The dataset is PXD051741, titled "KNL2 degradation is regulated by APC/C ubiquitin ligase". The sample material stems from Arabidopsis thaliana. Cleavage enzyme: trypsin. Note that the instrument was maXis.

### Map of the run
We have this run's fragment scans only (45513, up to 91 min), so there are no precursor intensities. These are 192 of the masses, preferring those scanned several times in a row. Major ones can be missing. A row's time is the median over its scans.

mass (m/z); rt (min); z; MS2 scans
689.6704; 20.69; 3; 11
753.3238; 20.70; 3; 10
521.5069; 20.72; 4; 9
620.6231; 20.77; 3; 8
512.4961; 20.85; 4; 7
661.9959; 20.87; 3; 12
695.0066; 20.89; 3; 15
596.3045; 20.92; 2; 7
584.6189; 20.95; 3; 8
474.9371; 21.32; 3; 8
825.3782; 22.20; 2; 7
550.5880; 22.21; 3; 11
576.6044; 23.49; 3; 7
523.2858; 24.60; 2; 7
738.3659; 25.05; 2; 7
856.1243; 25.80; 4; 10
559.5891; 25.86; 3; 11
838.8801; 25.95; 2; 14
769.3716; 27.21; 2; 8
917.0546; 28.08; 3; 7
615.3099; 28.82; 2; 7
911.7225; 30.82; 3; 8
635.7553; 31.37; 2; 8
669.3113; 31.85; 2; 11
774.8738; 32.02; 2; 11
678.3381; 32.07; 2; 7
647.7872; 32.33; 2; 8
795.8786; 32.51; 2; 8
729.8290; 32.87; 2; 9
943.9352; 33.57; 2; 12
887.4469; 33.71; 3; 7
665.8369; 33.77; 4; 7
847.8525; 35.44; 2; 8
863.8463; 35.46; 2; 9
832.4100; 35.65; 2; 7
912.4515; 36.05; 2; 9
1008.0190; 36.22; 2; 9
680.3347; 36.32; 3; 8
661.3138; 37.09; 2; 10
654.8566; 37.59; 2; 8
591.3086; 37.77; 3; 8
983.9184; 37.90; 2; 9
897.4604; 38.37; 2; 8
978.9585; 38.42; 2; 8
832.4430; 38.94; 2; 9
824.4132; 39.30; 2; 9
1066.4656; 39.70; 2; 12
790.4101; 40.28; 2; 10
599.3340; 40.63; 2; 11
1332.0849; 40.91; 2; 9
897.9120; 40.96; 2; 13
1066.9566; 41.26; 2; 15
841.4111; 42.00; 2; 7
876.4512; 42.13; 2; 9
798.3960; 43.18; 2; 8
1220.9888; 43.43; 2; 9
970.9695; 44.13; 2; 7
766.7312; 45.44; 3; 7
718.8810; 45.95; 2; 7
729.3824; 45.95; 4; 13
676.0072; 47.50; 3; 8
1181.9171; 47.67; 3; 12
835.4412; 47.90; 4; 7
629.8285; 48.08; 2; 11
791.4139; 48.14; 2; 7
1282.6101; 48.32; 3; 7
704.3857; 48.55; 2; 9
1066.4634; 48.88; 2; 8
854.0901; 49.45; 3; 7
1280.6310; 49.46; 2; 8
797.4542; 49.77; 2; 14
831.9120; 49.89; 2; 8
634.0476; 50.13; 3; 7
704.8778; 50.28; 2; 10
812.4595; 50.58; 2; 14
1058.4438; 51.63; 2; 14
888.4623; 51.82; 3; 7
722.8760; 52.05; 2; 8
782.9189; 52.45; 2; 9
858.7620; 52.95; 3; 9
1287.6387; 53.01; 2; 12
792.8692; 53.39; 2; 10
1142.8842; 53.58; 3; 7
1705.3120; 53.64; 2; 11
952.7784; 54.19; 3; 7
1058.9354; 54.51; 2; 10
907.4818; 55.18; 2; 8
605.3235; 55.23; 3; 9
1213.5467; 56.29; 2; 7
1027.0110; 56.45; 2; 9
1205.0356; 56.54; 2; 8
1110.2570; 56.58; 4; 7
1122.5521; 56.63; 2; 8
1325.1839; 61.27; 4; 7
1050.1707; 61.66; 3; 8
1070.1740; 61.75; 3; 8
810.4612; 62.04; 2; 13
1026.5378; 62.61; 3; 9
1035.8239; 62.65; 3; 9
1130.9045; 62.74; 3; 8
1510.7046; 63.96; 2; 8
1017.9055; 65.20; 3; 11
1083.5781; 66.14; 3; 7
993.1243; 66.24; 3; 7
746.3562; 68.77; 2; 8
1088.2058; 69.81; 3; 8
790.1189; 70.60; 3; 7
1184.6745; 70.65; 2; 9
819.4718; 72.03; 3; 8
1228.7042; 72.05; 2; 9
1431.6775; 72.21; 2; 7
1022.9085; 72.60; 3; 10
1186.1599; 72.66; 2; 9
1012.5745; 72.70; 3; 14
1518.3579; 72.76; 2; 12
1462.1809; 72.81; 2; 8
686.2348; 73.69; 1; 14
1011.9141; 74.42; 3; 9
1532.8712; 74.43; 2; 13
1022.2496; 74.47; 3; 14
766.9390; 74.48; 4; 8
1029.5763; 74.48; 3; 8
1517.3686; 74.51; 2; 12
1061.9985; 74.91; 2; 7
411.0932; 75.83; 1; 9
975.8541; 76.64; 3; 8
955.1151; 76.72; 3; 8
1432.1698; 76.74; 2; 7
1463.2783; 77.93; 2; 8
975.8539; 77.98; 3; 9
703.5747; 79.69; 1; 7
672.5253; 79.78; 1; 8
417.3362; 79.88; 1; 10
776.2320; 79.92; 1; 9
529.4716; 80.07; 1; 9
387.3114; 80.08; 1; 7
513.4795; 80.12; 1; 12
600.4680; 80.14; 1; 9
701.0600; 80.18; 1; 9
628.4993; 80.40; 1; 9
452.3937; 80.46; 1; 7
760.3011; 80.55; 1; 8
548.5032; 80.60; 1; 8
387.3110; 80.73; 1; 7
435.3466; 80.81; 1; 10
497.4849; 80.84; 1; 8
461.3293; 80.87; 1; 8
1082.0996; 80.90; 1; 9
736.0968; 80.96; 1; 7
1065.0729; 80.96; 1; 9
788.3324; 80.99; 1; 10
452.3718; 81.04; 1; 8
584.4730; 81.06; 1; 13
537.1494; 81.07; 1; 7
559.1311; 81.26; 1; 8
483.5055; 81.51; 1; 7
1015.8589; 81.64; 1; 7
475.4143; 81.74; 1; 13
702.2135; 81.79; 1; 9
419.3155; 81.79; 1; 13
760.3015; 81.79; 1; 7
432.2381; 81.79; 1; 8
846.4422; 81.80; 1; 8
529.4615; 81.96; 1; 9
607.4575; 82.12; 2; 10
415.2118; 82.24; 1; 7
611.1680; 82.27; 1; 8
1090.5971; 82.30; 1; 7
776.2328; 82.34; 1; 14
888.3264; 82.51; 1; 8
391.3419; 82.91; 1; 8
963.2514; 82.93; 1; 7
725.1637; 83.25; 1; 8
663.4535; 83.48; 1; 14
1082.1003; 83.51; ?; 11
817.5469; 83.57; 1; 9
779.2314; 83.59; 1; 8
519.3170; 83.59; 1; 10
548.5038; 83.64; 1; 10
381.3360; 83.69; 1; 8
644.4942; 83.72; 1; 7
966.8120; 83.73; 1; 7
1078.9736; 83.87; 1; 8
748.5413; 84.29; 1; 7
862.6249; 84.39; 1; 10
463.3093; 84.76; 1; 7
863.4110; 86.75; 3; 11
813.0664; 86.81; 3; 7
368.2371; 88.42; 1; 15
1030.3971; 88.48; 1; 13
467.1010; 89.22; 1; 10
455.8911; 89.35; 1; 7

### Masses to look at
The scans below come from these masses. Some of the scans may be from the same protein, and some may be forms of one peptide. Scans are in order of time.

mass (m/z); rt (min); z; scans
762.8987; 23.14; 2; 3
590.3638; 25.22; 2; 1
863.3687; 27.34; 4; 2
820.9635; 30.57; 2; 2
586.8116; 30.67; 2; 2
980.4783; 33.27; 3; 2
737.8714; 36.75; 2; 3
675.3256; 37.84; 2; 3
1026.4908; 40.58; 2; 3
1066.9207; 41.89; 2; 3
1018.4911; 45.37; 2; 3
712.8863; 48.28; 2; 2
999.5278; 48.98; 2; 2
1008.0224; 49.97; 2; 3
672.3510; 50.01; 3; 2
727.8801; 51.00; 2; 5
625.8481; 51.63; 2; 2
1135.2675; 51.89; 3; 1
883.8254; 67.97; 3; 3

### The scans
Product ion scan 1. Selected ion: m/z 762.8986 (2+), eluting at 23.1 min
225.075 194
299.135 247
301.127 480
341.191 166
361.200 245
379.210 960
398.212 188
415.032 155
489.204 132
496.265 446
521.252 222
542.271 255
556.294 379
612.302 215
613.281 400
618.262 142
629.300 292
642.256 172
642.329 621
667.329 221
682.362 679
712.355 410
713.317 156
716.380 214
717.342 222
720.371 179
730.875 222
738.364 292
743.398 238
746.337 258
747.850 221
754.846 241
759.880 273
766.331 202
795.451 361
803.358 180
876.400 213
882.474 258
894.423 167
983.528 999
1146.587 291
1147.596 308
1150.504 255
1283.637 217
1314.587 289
Likeliest peptide: LQHYTSISVPSHR
Confidence in the match: 0.99
From: Probable Ufm1-specific protease (At3g48380, Q9STL8)
Identified fragments: 301.127 = internal HY, 361.200 = b3-H2O, 379.210 = b3, 496.265 = y4, 542.271 = b4, 642.329 = y11²⁺, 667.329 = b12-NH3²⁺, 682.362 = y6, 713.317 = b6-NH3, 795.451 = y7, 882.474 = y8, 983.528 = y9, 1146.587 = y10, 1147.596 = y10 M+1, 1283.637 = y11

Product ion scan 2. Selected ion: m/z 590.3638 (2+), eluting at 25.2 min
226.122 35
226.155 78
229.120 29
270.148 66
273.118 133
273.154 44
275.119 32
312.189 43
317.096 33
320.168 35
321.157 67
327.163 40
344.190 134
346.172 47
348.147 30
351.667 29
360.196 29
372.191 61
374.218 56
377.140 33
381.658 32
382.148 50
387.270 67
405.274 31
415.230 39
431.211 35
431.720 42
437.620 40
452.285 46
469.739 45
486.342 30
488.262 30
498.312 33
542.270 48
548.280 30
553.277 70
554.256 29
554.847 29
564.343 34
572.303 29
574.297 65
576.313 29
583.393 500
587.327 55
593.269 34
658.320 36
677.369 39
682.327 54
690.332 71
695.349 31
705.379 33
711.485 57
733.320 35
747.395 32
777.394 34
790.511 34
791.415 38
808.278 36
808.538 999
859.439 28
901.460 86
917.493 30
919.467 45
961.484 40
Likeliest peptide: ASGGVPKPVVLR
Confidence in the match: 0.99
From: Probable Ufm1-specific protease (At3g48380, Q9STL8)
Identified fragments: 226.155 = internal PK, 273.118 = b4, 344.190 = a5, 372.191 = b5, 387.270 = y3, 486.342 = y4, 554.847 = y11²⁺, 583.393 = y5, 677.369 = b8-NH3, 711.485 = y6, 808.538 = y7

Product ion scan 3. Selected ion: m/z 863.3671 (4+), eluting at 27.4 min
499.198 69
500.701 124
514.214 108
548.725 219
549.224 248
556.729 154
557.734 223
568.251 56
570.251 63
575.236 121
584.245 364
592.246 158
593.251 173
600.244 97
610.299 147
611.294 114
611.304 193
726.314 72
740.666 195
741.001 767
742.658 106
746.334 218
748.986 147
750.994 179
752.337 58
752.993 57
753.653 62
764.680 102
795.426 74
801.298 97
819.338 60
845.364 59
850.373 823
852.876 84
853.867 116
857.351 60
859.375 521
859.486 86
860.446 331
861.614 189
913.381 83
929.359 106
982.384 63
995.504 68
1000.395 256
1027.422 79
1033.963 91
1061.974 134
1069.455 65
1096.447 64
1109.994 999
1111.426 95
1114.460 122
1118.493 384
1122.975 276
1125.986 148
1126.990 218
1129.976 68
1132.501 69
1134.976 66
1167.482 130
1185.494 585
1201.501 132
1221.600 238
Likeliest peptide: no reliable match

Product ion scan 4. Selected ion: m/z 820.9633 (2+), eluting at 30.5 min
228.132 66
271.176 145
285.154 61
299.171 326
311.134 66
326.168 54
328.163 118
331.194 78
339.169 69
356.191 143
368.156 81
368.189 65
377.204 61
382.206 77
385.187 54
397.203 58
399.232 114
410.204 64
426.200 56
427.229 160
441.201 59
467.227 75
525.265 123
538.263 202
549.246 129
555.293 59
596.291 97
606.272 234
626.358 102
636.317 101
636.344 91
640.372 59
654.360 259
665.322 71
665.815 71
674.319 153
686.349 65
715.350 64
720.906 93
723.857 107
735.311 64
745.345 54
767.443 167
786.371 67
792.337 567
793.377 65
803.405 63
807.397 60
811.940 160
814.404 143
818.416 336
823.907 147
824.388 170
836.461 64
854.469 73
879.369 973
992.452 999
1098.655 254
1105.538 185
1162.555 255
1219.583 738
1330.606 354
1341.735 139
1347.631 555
Likeliest peptide: VTVN(+0.98)GAPSVGISVKPSK
Confidence in the match: 0.55
From: Subtilisin-like protease SBT1.8 (SBT1.8, Q9ZUF6), if the peptide is right
Identified fragments: 331.194 = y3, 397.203 = b4-H2O, 525.265 = b6-H2O, 720.906 = y15²⁺, 1098.655 = y11, 1341.735 = y14

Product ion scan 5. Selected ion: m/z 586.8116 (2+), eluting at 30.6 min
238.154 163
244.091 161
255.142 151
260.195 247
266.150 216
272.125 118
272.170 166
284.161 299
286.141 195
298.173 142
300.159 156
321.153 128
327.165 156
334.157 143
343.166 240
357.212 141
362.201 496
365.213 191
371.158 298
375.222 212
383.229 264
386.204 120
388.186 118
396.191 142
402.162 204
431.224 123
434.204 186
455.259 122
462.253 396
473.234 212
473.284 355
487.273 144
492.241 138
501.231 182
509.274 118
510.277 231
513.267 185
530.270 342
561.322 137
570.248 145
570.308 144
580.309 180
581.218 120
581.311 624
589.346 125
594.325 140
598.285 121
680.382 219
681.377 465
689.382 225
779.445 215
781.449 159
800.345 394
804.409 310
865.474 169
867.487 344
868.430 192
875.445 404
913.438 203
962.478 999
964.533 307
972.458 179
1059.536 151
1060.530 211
Likeliest peptide: LPSADQVSDIK
Confidence in the match: 0.99
From: Probable Ufm1-specific protease (At3g48380, Q9STL8)
Identified fragments: 260.195 = y2, 298.173 = b3, 357.212 = y3-H2O, 371.158 = internal PSAD, 375.222 = y3, 402.162 = internal SADQ, 462.253 = y4, 473.234 = y9-NH3²⁺, 530.270 = y10²⁺, 561.322 = y5, 598.285 = internal PSADQV, 689.382 = y6, 804.409 = y7, 875.445 = y8, 913.438 = b9, 962.478 = y9, 1059.536 = y10

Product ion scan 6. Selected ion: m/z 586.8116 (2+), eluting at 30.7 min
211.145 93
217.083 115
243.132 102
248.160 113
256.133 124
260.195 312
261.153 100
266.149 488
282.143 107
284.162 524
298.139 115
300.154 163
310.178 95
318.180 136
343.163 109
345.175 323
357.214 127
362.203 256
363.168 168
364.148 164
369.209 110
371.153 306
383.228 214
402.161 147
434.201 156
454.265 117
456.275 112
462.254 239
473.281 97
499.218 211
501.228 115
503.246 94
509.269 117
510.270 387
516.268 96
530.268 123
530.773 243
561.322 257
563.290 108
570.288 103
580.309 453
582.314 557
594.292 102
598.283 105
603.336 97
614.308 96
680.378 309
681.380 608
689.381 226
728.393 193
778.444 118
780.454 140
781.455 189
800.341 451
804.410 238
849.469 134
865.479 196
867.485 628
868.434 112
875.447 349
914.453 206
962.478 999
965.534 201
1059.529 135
Same precursor as scan 5 and at about the same time. The peaks in common include that scan's y4, y5, y6, y7, y8, y9, y10 and y10²⁺.
Likeliest peptide: LPSADQVSDIK
Confidence in the match: 0.99
From: Probable Ufm1-specific protease (At3g48380, Q9STL8)
Identified fragments: 211.145 = b2, 260.195 = y2, 343.163 = internal DQV, 357.214 = y3-H2O, 369.209 = b4, 371.153 = internal PSAD, 402.161 = internal SADQ, 462.254 = y4, 530.268 = y10²⁺, 561.322 = y5, 594.292 = b6-H2O, 598.283 = internal PSADQV, 689.381 = y6, 804.410 = y7, 875.447 = y8, 962.478 = y9, 1059.529 = y10

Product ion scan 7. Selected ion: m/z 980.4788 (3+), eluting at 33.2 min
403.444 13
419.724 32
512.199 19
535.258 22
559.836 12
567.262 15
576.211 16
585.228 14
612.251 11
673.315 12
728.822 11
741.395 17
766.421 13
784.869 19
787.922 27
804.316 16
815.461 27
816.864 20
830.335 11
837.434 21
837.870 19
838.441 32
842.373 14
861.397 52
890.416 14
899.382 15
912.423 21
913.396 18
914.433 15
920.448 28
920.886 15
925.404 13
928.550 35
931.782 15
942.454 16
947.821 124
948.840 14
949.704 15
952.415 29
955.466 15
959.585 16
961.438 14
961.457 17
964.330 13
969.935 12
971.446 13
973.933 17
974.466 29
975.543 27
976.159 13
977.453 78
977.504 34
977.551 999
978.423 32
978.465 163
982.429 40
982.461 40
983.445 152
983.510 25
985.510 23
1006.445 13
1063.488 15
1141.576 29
Likeliest peptide: no reliable match

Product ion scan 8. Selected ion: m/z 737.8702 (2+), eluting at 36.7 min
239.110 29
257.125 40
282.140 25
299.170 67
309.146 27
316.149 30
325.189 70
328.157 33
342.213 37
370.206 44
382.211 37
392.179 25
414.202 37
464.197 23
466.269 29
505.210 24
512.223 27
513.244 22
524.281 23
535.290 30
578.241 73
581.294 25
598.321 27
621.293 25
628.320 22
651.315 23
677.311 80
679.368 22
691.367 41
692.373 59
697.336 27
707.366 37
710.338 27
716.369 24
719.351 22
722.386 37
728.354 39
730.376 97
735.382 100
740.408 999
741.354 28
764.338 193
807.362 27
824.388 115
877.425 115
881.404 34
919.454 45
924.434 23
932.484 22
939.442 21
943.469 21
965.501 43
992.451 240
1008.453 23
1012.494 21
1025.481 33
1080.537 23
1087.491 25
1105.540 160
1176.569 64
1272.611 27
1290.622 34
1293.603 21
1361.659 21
Likeliest peptide: IANALDLSVNDDSK
Confidence in the match: 0.99
From: Probable Ufm1-specific protease (At3g48380, Q9STL8)
Identified fragments: 257.125 = internal ANA, 282.140 = b3-NH3, 299.170 = b3, 316.149 = internal DLS, 342.213 = a4, 370.206 = b4, 464.197 = y4, 466.269 = b5-NH3, 578.241 = y5, 581.294 = b6-NH3, 598.321 = b6, 677.311 = y6, 764.338 = y7, 877.425 = y8, 992.451 = y9, 1105.540 = y10, 1176.569 = y11, 1272.611 = y12-H2O, 1290.622 = y12, 1361.659 = y13

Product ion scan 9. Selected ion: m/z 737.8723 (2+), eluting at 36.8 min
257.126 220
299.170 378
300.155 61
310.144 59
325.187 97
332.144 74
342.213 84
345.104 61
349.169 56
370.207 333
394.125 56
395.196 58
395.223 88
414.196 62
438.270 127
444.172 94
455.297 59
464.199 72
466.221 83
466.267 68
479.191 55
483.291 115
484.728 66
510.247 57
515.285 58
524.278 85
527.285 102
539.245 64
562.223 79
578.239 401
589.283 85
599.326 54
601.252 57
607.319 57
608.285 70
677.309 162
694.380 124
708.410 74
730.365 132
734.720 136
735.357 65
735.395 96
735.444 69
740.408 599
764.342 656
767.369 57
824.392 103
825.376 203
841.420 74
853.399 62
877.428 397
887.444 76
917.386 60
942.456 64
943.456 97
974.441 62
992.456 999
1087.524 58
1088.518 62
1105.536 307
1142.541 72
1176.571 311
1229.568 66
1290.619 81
Same precursor as scan 8 and at about the same time. The peaks in common include that scan's y5, y6, y7, y8, y9, y10, y11 and y12.
Likeliest peptide: IANALDLSVNDDSK
Confidence in the match: 0.99
From: Probable Ufm1-specific protease (At3g48380, Q9STL8)
Identified fragments: 257.126 = internal ANA, 299.170 = b3, 300.155 = internal ALD, 332.144 = y3-NH3, 342.213 = a4, 345.104 = internal NDD, 349.169 = y3, 370.207 = b4, 414.196 = internal NALD, 444.172 = internal VNDD, 455.297 = a5, 464.199 = y4, 466.267 = b5-NH3, 483.291 = b5, 578.239 = y5, 677.309 = y6, 694.380 = b7-NH3, 764.342 = y7, 877.428 = y8, 974.441 = y9-H2O, 992.456 = y9, 1087.524 = y10-H2O, 1088.518 = y10-NH3, 1105.536 = y10, 1176.571 = y11, 1290.619 = y12

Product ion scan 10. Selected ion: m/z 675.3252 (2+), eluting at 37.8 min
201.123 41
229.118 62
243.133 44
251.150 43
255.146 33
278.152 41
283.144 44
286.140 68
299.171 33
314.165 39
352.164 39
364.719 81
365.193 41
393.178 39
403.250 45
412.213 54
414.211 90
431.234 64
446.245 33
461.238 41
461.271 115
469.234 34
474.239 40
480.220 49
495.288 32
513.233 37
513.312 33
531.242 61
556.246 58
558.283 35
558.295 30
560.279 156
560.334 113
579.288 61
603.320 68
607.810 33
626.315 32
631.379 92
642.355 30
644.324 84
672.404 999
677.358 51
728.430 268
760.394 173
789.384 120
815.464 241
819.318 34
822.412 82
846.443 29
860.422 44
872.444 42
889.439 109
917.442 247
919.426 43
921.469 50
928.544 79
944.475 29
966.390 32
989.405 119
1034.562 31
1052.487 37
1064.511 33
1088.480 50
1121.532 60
Likeliest peptide: DLGFGADASNINR
Confidence in the match: 0.90
From: Probable Ufm1-specific protease (At3g48380, Q9STL8)
Identified fragments: 201.123 = a2, 229.118 = b2, 286.140 = b3, 603.320 = y5, 789.384 = y7, 860.422 = y8, 917.442 = y9, 1064.511 = y10, 1121.532 = y11

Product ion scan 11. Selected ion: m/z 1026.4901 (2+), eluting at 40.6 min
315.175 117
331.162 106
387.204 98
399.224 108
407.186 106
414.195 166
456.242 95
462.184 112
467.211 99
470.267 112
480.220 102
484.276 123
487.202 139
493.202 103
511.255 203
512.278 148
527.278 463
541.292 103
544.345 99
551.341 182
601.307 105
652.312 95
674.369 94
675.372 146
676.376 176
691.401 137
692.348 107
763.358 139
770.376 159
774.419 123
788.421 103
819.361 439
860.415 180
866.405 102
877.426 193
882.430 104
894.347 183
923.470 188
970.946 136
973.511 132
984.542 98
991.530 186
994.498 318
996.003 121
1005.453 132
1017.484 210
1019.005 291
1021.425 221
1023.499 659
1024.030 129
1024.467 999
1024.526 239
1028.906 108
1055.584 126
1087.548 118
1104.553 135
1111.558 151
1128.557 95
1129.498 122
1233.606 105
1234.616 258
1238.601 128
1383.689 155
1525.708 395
Likeliest peptide: LPTSGAPVAEYFPAM(+15.99)EEAR
Confidence in the match: 0.90
From: Probable Ufm1-specific protease (At3g48380, Q9STL8)
Identified fragments: 399.224 = b4, 414.195 = internal PTSGA, 456.242 = b5, 487.202 = y4-NH3, 527.278 = b6, 763.358 = y13²⁺, 819.361 = y7, 923.470 = b10, 1017.484 = precursor-H2O²⁺, 1129.498 = y9, 1233.606 = b12, 1383.689 = b14-H2O, 1525.708 = y13

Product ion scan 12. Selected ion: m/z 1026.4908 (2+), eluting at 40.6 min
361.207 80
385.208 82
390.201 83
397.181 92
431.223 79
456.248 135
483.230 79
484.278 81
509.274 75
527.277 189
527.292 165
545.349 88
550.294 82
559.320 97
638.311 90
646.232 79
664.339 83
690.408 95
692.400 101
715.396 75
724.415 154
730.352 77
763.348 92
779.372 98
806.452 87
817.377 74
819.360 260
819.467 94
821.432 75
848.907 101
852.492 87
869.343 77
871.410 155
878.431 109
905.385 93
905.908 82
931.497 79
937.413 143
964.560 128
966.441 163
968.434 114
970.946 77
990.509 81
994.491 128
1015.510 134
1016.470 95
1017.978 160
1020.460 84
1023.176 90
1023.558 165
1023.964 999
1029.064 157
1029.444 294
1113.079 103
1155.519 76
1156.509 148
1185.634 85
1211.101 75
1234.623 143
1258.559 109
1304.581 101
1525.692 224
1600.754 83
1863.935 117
Same precursor as scan 11 and at about the same time. Shared peaks include that scan's b5, b6, y7, y13 and y13²⁺.
Likeliest peptide: LPTSGAPVAEYFPAM(+15.99)EEAR
Confidence in the match: 0.90
From: Probable Ufm1-specific protease (At3g48380, Q9STL8)
Identified fragments: 456.248 = b5, 509.274 = b6-H2O, 527.277 = b6, 763.348 = y13²⁺, 819.360 = y7, 966.441 = y8, 994.491 = precursor-CH4SO²⁺, 1017.978 = precursor-NH3²⁺, 1258.559 = y10, 1525.692 = y13

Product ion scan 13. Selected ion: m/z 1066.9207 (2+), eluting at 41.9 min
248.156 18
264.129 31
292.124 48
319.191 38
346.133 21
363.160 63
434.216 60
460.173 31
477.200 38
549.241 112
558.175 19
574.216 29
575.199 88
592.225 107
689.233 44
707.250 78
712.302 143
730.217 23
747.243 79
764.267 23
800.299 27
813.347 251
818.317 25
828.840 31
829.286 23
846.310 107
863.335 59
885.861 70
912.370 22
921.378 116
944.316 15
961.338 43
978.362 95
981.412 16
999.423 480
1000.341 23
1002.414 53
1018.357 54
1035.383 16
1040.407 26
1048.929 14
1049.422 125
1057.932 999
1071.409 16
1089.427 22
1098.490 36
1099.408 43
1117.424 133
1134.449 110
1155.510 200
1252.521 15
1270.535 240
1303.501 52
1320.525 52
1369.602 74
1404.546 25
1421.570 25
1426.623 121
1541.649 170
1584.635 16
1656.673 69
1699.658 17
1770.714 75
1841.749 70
Likeliest peptide: no confident match

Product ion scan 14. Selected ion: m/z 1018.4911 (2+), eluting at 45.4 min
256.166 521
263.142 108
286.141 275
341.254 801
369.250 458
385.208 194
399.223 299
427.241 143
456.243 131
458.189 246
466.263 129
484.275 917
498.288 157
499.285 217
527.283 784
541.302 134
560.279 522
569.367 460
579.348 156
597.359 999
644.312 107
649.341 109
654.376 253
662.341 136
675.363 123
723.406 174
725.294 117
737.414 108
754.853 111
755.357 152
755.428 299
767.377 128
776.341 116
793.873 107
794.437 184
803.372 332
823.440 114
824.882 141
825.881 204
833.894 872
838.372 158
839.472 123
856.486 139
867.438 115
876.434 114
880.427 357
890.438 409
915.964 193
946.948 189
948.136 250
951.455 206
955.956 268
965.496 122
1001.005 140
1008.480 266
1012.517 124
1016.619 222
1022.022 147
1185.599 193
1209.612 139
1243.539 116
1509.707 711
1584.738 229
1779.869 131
Against scan 11, this peptide measures about 16.00 Da lighter. Recurring here: scan 11's b4, b5 and b6. Moved by the same mass, divided by the ion's charge: scan 11's y7 to 803.372, y13 to 1509.707, y13²⁺ to 755.357.
Likeliest peptide: LPTSGAPVAEYFPAMEEAR
Confidence in the match: 0.90
From: Probable Ufm1-specific protease (At3g48380, Q9STL8)
Identified fragments: 399.223 = b4, 456.243 = b5, 499.285 = a6, 527.283 = b6, 723.406 = b8, 755.357 = y13²⁺, 794.437 = b9, 803.372 = y7, 1509.707 = y13

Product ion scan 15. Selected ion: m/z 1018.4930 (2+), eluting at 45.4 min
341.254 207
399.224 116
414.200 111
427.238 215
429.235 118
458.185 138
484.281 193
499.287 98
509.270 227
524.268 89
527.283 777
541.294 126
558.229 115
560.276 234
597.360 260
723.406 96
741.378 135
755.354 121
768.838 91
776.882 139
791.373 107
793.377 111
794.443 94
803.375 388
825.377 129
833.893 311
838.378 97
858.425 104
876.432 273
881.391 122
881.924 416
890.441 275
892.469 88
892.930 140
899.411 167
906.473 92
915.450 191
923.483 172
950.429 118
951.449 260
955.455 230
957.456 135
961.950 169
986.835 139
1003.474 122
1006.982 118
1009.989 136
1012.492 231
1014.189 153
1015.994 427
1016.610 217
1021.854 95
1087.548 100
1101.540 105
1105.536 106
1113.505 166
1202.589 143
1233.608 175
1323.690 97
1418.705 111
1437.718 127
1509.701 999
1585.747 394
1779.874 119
The same precursor as scan 14 and at about the same time. The peaks in common include scan 14's b4, b6, b8, b9, y7, y13 and y13²⁺.
Likeliest peptide: LPTSGAPVAEYFPAMEEAR
Confidence in the match: 0.90
From: Probable Ufm1-specific protease (At3g48380, Q9STL8)
Identified fragments: 399.224 = b4, 414.200 = internal PTSGA, 499.287 = a6, 509.270 = b6-H2O, 527.283 = b6, 560.276 = internal PVAEY, 723.406 = b8, 755.354 = y13²⁺, 794.443 = b9, 803.375 = y7, 923.483 = b10, 950.429 = y8, 961.950 = y18²⁺, 1009.989 = precursor-NH3²⁺, 1113.505 = y9, 1233.608 = b12, 1509.701 = y13

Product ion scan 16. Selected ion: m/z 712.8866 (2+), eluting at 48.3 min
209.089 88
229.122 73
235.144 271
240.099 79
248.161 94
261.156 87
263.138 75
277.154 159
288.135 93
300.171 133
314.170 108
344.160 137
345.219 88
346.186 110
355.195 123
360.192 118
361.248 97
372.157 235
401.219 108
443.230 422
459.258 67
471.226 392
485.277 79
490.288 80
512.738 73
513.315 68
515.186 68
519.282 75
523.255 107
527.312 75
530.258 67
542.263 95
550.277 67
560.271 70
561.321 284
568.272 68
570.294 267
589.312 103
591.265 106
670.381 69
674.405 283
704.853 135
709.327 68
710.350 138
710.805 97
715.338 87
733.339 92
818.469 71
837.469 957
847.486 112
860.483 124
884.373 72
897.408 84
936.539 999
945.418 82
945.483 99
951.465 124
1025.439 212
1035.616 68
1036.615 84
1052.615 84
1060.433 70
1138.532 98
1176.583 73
Likeliest peptide: EPYVVYIAETLK
Confidence in the match: 0.99
From: Probable Ufm1-specific protease (At3g48380, Q9STL8)
Identified fragments: 209.089 = b2-H2O, 235.144 = internal YV-CO, 263.138 = internal YV, 277.154 = internal YI, 314.170 = internal IAE, 360.192 = internal PYV, 361.248 = y3, 372.157 = b3-H2O, 459.258 = internal PYVV, 471.226 = b4-H2O, 490.288 = y4, 561.321 = y5, 570.294 = b5-H2O, 674.405 = y6, 837.469 = y7, 936.539 = y8, 1035.616 = y9, 1036.615 = y9 M+1

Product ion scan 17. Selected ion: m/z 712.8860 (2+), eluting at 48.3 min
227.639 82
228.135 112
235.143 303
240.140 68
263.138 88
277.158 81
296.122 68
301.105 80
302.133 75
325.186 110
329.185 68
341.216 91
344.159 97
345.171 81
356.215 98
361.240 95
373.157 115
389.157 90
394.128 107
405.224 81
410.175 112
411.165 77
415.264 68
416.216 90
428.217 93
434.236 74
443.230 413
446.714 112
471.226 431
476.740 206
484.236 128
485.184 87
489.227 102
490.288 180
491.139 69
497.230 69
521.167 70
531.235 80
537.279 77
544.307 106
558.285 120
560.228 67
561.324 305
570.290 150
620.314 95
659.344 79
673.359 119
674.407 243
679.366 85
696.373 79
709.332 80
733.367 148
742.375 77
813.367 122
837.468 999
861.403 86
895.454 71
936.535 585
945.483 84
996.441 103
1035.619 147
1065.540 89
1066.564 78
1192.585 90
Same precursor as scan 16 and at about the same time. Recurring here: scan 16's y3, y4, y5, y6, y7, y8 and y9.
Likeliest peptide: EPYVVYIAETLK
Confidence in the match: 0.99
From: Probable Ufm1-specific protease (At3g48380, Q9STL8)
Identified fragments: 302.133 = internal AET, 361.240 = y3, 471.226 = b4-H2O, 489.227 = b4, 490.288 = y4, 544.307 = y5-NH3, 561.324 = y5, 570.290 = b5-H2O, 674.407 = y6, 733.367 = b6-H2O, 837.468 = y7, 936.535 = y8, 1035.619 = y9

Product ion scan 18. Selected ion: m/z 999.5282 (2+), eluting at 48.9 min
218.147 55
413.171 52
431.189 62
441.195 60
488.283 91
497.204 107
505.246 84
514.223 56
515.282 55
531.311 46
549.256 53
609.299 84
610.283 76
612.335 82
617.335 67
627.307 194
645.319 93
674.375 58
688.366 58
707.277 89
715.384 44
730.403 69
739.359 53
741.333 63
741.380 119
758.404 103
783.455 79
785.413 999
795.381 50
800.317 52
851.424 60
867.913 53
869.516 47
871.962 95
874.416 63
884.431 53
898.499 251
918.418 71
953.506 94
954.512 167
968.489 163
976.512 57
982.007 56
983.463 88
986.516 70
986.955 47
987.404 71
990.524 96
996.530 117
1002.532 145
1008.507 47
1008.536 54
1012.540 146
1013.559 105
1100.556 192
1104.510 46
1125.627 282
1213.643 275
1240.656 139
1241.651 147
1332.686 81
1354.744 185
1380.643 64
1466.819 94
Likeliest peptide: NSQTTLLDLNLPAEAIER
Confidence in the match: 0.99
From: Probable E3 ubiquitin-protein ligase ARI2 (ARI2, Q84RR2)
Identified fragments: 431.189 = b4, 488.283 = y4, 514.223 = b5-H2O, 627.307 = b6-H2O, 645.319 = b6, 688.366 = y6, 741.380 = b7-NH3, 758.404 = b7, 785.413 = y7, 898.499 = y8, 986.516 = b9, 990.524 = precursor-H2O²⁺, 1012.540 = y9, 1100.556 = b10, 1125.627 = y10, 1213.643 = b11, 1240.656 = y11, 1241.651 = y11 M+1, 1466.819 = y13

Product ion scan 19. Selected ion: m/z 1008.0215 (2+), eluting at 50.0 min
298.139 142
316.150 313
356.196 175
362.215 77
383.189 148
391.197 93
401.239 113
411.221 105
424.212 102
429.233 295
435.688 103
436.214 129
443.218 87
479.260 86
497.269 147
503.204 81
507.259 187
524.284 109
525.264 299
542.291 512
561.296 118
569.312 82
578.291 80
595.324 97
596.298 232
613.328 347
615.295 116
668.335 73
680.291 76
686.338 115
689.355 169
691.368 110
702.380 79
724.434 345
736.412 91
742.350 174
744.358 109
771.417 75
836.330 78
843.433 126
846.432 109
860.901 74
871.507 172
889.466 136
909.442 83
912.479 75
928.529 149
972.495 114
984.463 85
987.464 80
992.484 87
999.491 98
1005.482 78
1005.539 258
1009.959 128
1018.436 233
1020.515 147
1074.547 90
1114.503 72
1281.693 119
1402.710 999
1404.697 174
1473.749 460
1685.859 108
Likeliest peptide: ASVANVAPWVMTVGAGTLDR
Confidence in the match: 0.90
From: Subtilisin-like protease SBT1.8 (SBT1.8, Q9ZUF6)
Identified fragments: 443.218 = b5, 524.284 = b6-H2O, 525.264 = b6-NH3, 542.291 = b6, 561.296 = y5, 595.324 = b7-H2O, 596.298 = b7-NH3, 613.328 = b7, 615.295 = internal PWVMT, 689.355 = y7, 889.466 = y9, 972.495 = y19²⁺, 1020.515 = y10, 1402.710 = y13, 1473.749 = y14

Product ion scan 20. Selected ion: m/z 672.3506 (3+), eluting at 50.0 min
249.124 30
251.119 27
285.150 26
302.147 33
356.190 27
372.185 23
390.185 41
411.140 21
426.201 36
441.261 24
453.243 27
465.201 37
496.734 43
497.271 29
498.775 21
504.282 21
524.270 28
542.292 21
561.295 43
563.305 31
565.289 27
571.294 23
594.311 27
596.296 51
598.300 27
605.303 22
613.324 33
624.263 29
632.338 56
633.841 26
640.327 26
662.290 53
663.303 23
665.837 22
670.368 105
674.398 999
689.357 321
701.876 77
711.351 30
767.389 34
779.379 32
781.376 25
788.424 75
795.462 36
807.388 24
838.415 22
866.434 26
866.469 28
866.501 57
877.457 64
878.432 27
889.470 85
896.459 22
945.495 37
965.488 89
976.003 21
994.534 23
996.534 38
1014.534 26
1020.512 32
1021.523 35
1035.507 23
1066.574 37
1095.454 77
The same neutral mass as scan 19, at another charge and at about the same time. Recurring here: that scan's b6, b7, y5, y7, y9 and y10.
Likeliest peptide: ASVANVAPWVMTVGAGTLDR
Confidence in the match: 0.99
From: Subtilisin-like protease SBT1.8 (SBT1.8, Q9ZUF6)
Identified fragments: 356.190 = internal ANVA, 372.185 = internal SVAN, 426.201 = b5-NH3, 504.282 = y4, 542.292 = b6, 561.295 = y5, 596.296 = b7-NH3, 613.324 = b7, 632.338 = y6, 689.357 = y7, 788.424 = y8, 889.470 = y9, 896.459 = b9, 1020.512 = y10, 1021.523 = y10 M+1

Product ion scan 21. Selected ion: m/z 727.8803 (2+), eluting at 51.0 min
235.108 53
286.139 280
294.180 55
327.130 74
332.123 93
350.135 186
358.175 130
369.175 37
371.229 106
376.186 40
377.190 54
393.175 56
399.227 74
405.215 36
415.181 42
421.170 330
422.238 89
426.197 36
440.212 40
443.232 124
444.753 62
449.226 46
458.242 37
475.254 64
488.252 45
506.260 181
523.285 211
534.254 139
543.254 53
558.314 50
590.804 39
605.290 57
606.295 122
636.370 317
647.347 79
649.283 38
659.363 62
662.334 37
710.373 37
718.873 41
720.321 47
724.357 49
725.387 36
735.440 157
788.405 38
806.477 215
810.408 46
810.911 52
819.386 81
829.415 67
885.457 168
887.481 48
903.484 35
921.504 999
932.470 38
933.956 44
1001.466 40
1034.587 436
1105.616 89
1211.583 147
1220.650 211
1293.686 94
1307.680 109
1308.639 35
Likeliest peptide: FSDAIDAVITQFK
Confidence in the match: 0.99
From: Probable Ufm1-specific protease (At3g48380, Q9STL8)
Identified fragments: 235.108 = b2, 294.180 = y2, 332.123 = b3-H2O, 350.135 = b3, 393.175 = a4, 405.215 = y3-NH3, 415.181 = internal DAID, 421.170 = b4, 422.238 = y3, 506.260 = y4-NH3, 523.285 = y4, 534.254 = b5, 636.370 = y5, 649.283 = b6, 718.873 = precursor-H2O²⁺, 720.321 = b7, 735.440 = y6, 806.477 = y7, 819.386 = b8, 903.484 = y8-H2O, 921.504 = y8, 932.470 = b9, 1034.587 = y9, 1105.616 = y10, 1220.650 = y11, 1307.680 = y12, 1308.639 = b12
Probable second peptide in the scan: GLDIPNVDLVIHYELPNDPETFVHR/4 at m/z 726.37, with 286.139 = b3, 558.314 = y4, 659.363 = y5, 788.405 = y6, 885.457 = y7, 1211.583 = y10

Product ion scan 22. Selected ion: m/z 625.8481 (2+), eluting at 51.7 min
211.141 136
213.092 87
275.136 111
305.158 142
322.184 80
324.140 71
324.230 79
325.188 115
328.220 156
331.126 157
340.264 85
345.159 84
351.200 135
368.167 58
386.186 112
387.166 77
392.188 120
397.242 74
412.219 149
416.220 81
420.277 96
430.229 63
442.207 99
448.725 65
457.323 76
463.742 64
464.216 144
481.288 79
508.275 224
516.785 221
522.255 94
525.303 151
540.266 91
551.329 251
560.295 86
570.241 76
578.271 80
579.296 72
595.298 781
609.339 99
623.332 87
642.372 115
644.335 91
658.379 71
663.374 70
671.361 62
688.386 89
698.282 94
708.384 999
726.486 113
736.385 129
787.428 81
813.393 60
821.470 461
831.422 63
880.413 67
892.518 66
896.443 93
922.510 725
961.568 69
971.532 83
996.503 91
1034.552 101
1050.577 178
Likeliest peptide: SLQTIISWFR
Confidence in the match: 0.99
From: Probable Ufm1-specific protease (At3g48380, Q9STL8)
Identified fragments: 305.158 = y2-NH3, 322.184 = y2, 412.219 = b4-H2O, 430.229 = b4, 508.275 = y3, 516.785 = y8-H2O²⁺, 525.303 = b5-H2O, 578.271 = y4-NH3, 595.298 = y4, 708.384 = y5, 821.470 = y6, 922.510 = y7, 1050.577 = y8

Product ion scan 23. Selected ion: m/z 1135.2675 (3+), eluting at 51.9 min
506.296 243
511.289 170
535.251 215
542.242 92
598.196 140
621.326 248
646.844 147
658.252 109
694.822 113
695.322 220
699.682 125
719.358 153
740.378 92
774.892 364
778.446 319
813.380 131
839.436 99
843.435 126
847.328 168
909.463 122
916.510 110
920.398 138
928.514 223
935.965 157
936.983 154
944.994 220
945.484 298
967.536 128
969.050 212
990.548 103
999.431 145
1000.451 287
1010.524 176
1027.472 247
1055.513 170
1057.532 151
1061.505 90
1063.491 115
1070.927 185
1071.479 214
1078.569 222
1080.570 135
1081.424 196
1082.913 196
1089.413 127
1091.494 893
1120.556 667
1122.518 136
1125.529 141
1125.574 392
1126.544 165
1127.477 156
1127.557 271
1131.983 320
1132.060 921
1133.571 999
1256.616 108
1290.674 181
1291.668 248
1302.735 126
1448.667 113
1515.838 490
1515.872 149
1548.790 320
Likeliest peptide: IDQAHPVGVTSVSWAPATAPGALVSSGLLDPVYK
Confidence in the match: 0.60
From: Protein transport protein SEC13 homolog B (SEC13B, O64740), if the peptide is right
Identified fragments: 506.296 = y4, 621.326 = y5, 774.892 = b15²⁺, 909.463 = b18²⁺, 928.514 = y19²⁺, 935.965 = b19-H2O²⁺, 944.994 = b19²⁺, 1057.532 = b22²⁺, 1078.569 = y10, 1291.668 = b13, 1515.838 = y15, 1548.790 = b15

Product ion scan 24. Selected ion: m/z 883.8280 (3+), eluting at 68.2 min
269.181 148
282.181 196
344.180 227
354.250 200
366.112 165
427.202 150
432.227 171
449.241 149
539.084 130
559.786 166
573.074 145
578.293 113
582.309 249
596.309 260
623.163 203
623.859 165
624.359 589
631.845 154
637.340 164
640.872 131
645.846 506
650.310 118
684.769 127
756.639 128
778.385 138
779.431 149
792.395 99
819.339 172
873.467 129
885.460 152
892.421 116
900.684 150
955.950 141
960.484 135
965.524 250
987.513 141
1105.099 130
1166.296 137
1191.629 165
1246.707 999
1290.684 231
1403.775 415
Likeliest peptide: DLPLMHAVSNLVIPALVDQLYSLK
Confidence in the match: 0.60
From: Probable Ufm1-specific protease (At3g48380, Q9STL8), if the peptide is right
Identified fragments: 282.181 = internal IPA, 596.309 = b11²⁺, 623.859 = y11²⁺, 637.340 = b12-NH3²⁺, 645.846 = b12²⁺, 778.385 = b7, 965.524 = y8, 1191.629 = b11, 1246.707 = y11, 1290.684 = b12, 1403.775 = b13

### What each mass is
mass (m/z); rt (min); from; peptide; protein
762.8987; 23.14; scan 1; LQHYTSISVPSHR; At3g48380
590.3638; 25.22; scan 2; ASGGVPKPVVLR; At3g48380
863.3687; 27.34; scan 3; unlabelled; -
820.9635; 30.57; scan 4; VTVN(+0.98)GAPSVGISVKPSK (uncertain); SBT1.8, if the peptide is right
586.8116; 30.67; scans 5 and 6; LPSADQVSDIK; At3g48380
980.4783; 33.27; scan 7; unlabelled; -
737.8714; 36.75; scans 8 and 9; IANALDLSVNDDSK; At3g48380
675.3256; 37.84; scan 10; DLGFGADASNINR; At3g48380
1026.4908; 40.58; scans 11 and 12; LPTSGAPVAEYFPAM(+15.99)EEAR; At3g48380
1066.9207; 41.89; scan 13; unlabelled; -
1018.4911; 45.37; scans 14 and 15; LPTSGAPVAEYFPAMEEAR; At3g48380
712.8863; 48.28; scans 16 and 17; EPYVVYIAETLK; At3g48380
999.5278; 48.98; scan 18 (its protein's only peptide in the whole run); NSQTTLLDLNLPAEAIER; ARI2 (rests on one peptide)
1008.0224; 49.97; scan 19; ASVANVAPWVMTVGAGTLDR; SBT1.8
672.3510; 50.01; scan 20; ASVANVAPWVMTVGAGTLDR; SBT1.8
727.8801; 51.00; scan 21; FSDAIDAVITQFK; At3g48380
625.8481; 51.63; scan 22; SLQTIISWFR; At3g48380
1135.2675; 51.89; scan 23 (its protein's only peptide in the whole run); IDQAHPVGVTSVSWAPATAPGALVSSGLLDPVYK (uncertain); SEC13B, if the peptide is right (rests on one peptide)
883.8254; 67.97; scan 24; DLPLMHAVSNLVIPALVDQLYSLK (uncertain); At3g48380, if the peptide is right

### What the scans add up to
- Scans 1, 2, 5, 6, 8, 9, 10, 11, 12, 14, 15, 16, 17, 21 and 22: 9 peptides of Probable Ufm1-specific protease (At3g48380, Q9STL8). These scans cover residues 183-207, 209-220, 223-246, 284-302, 407-420 and 476-498 of its 645 residues. Scan 24 may belong here too.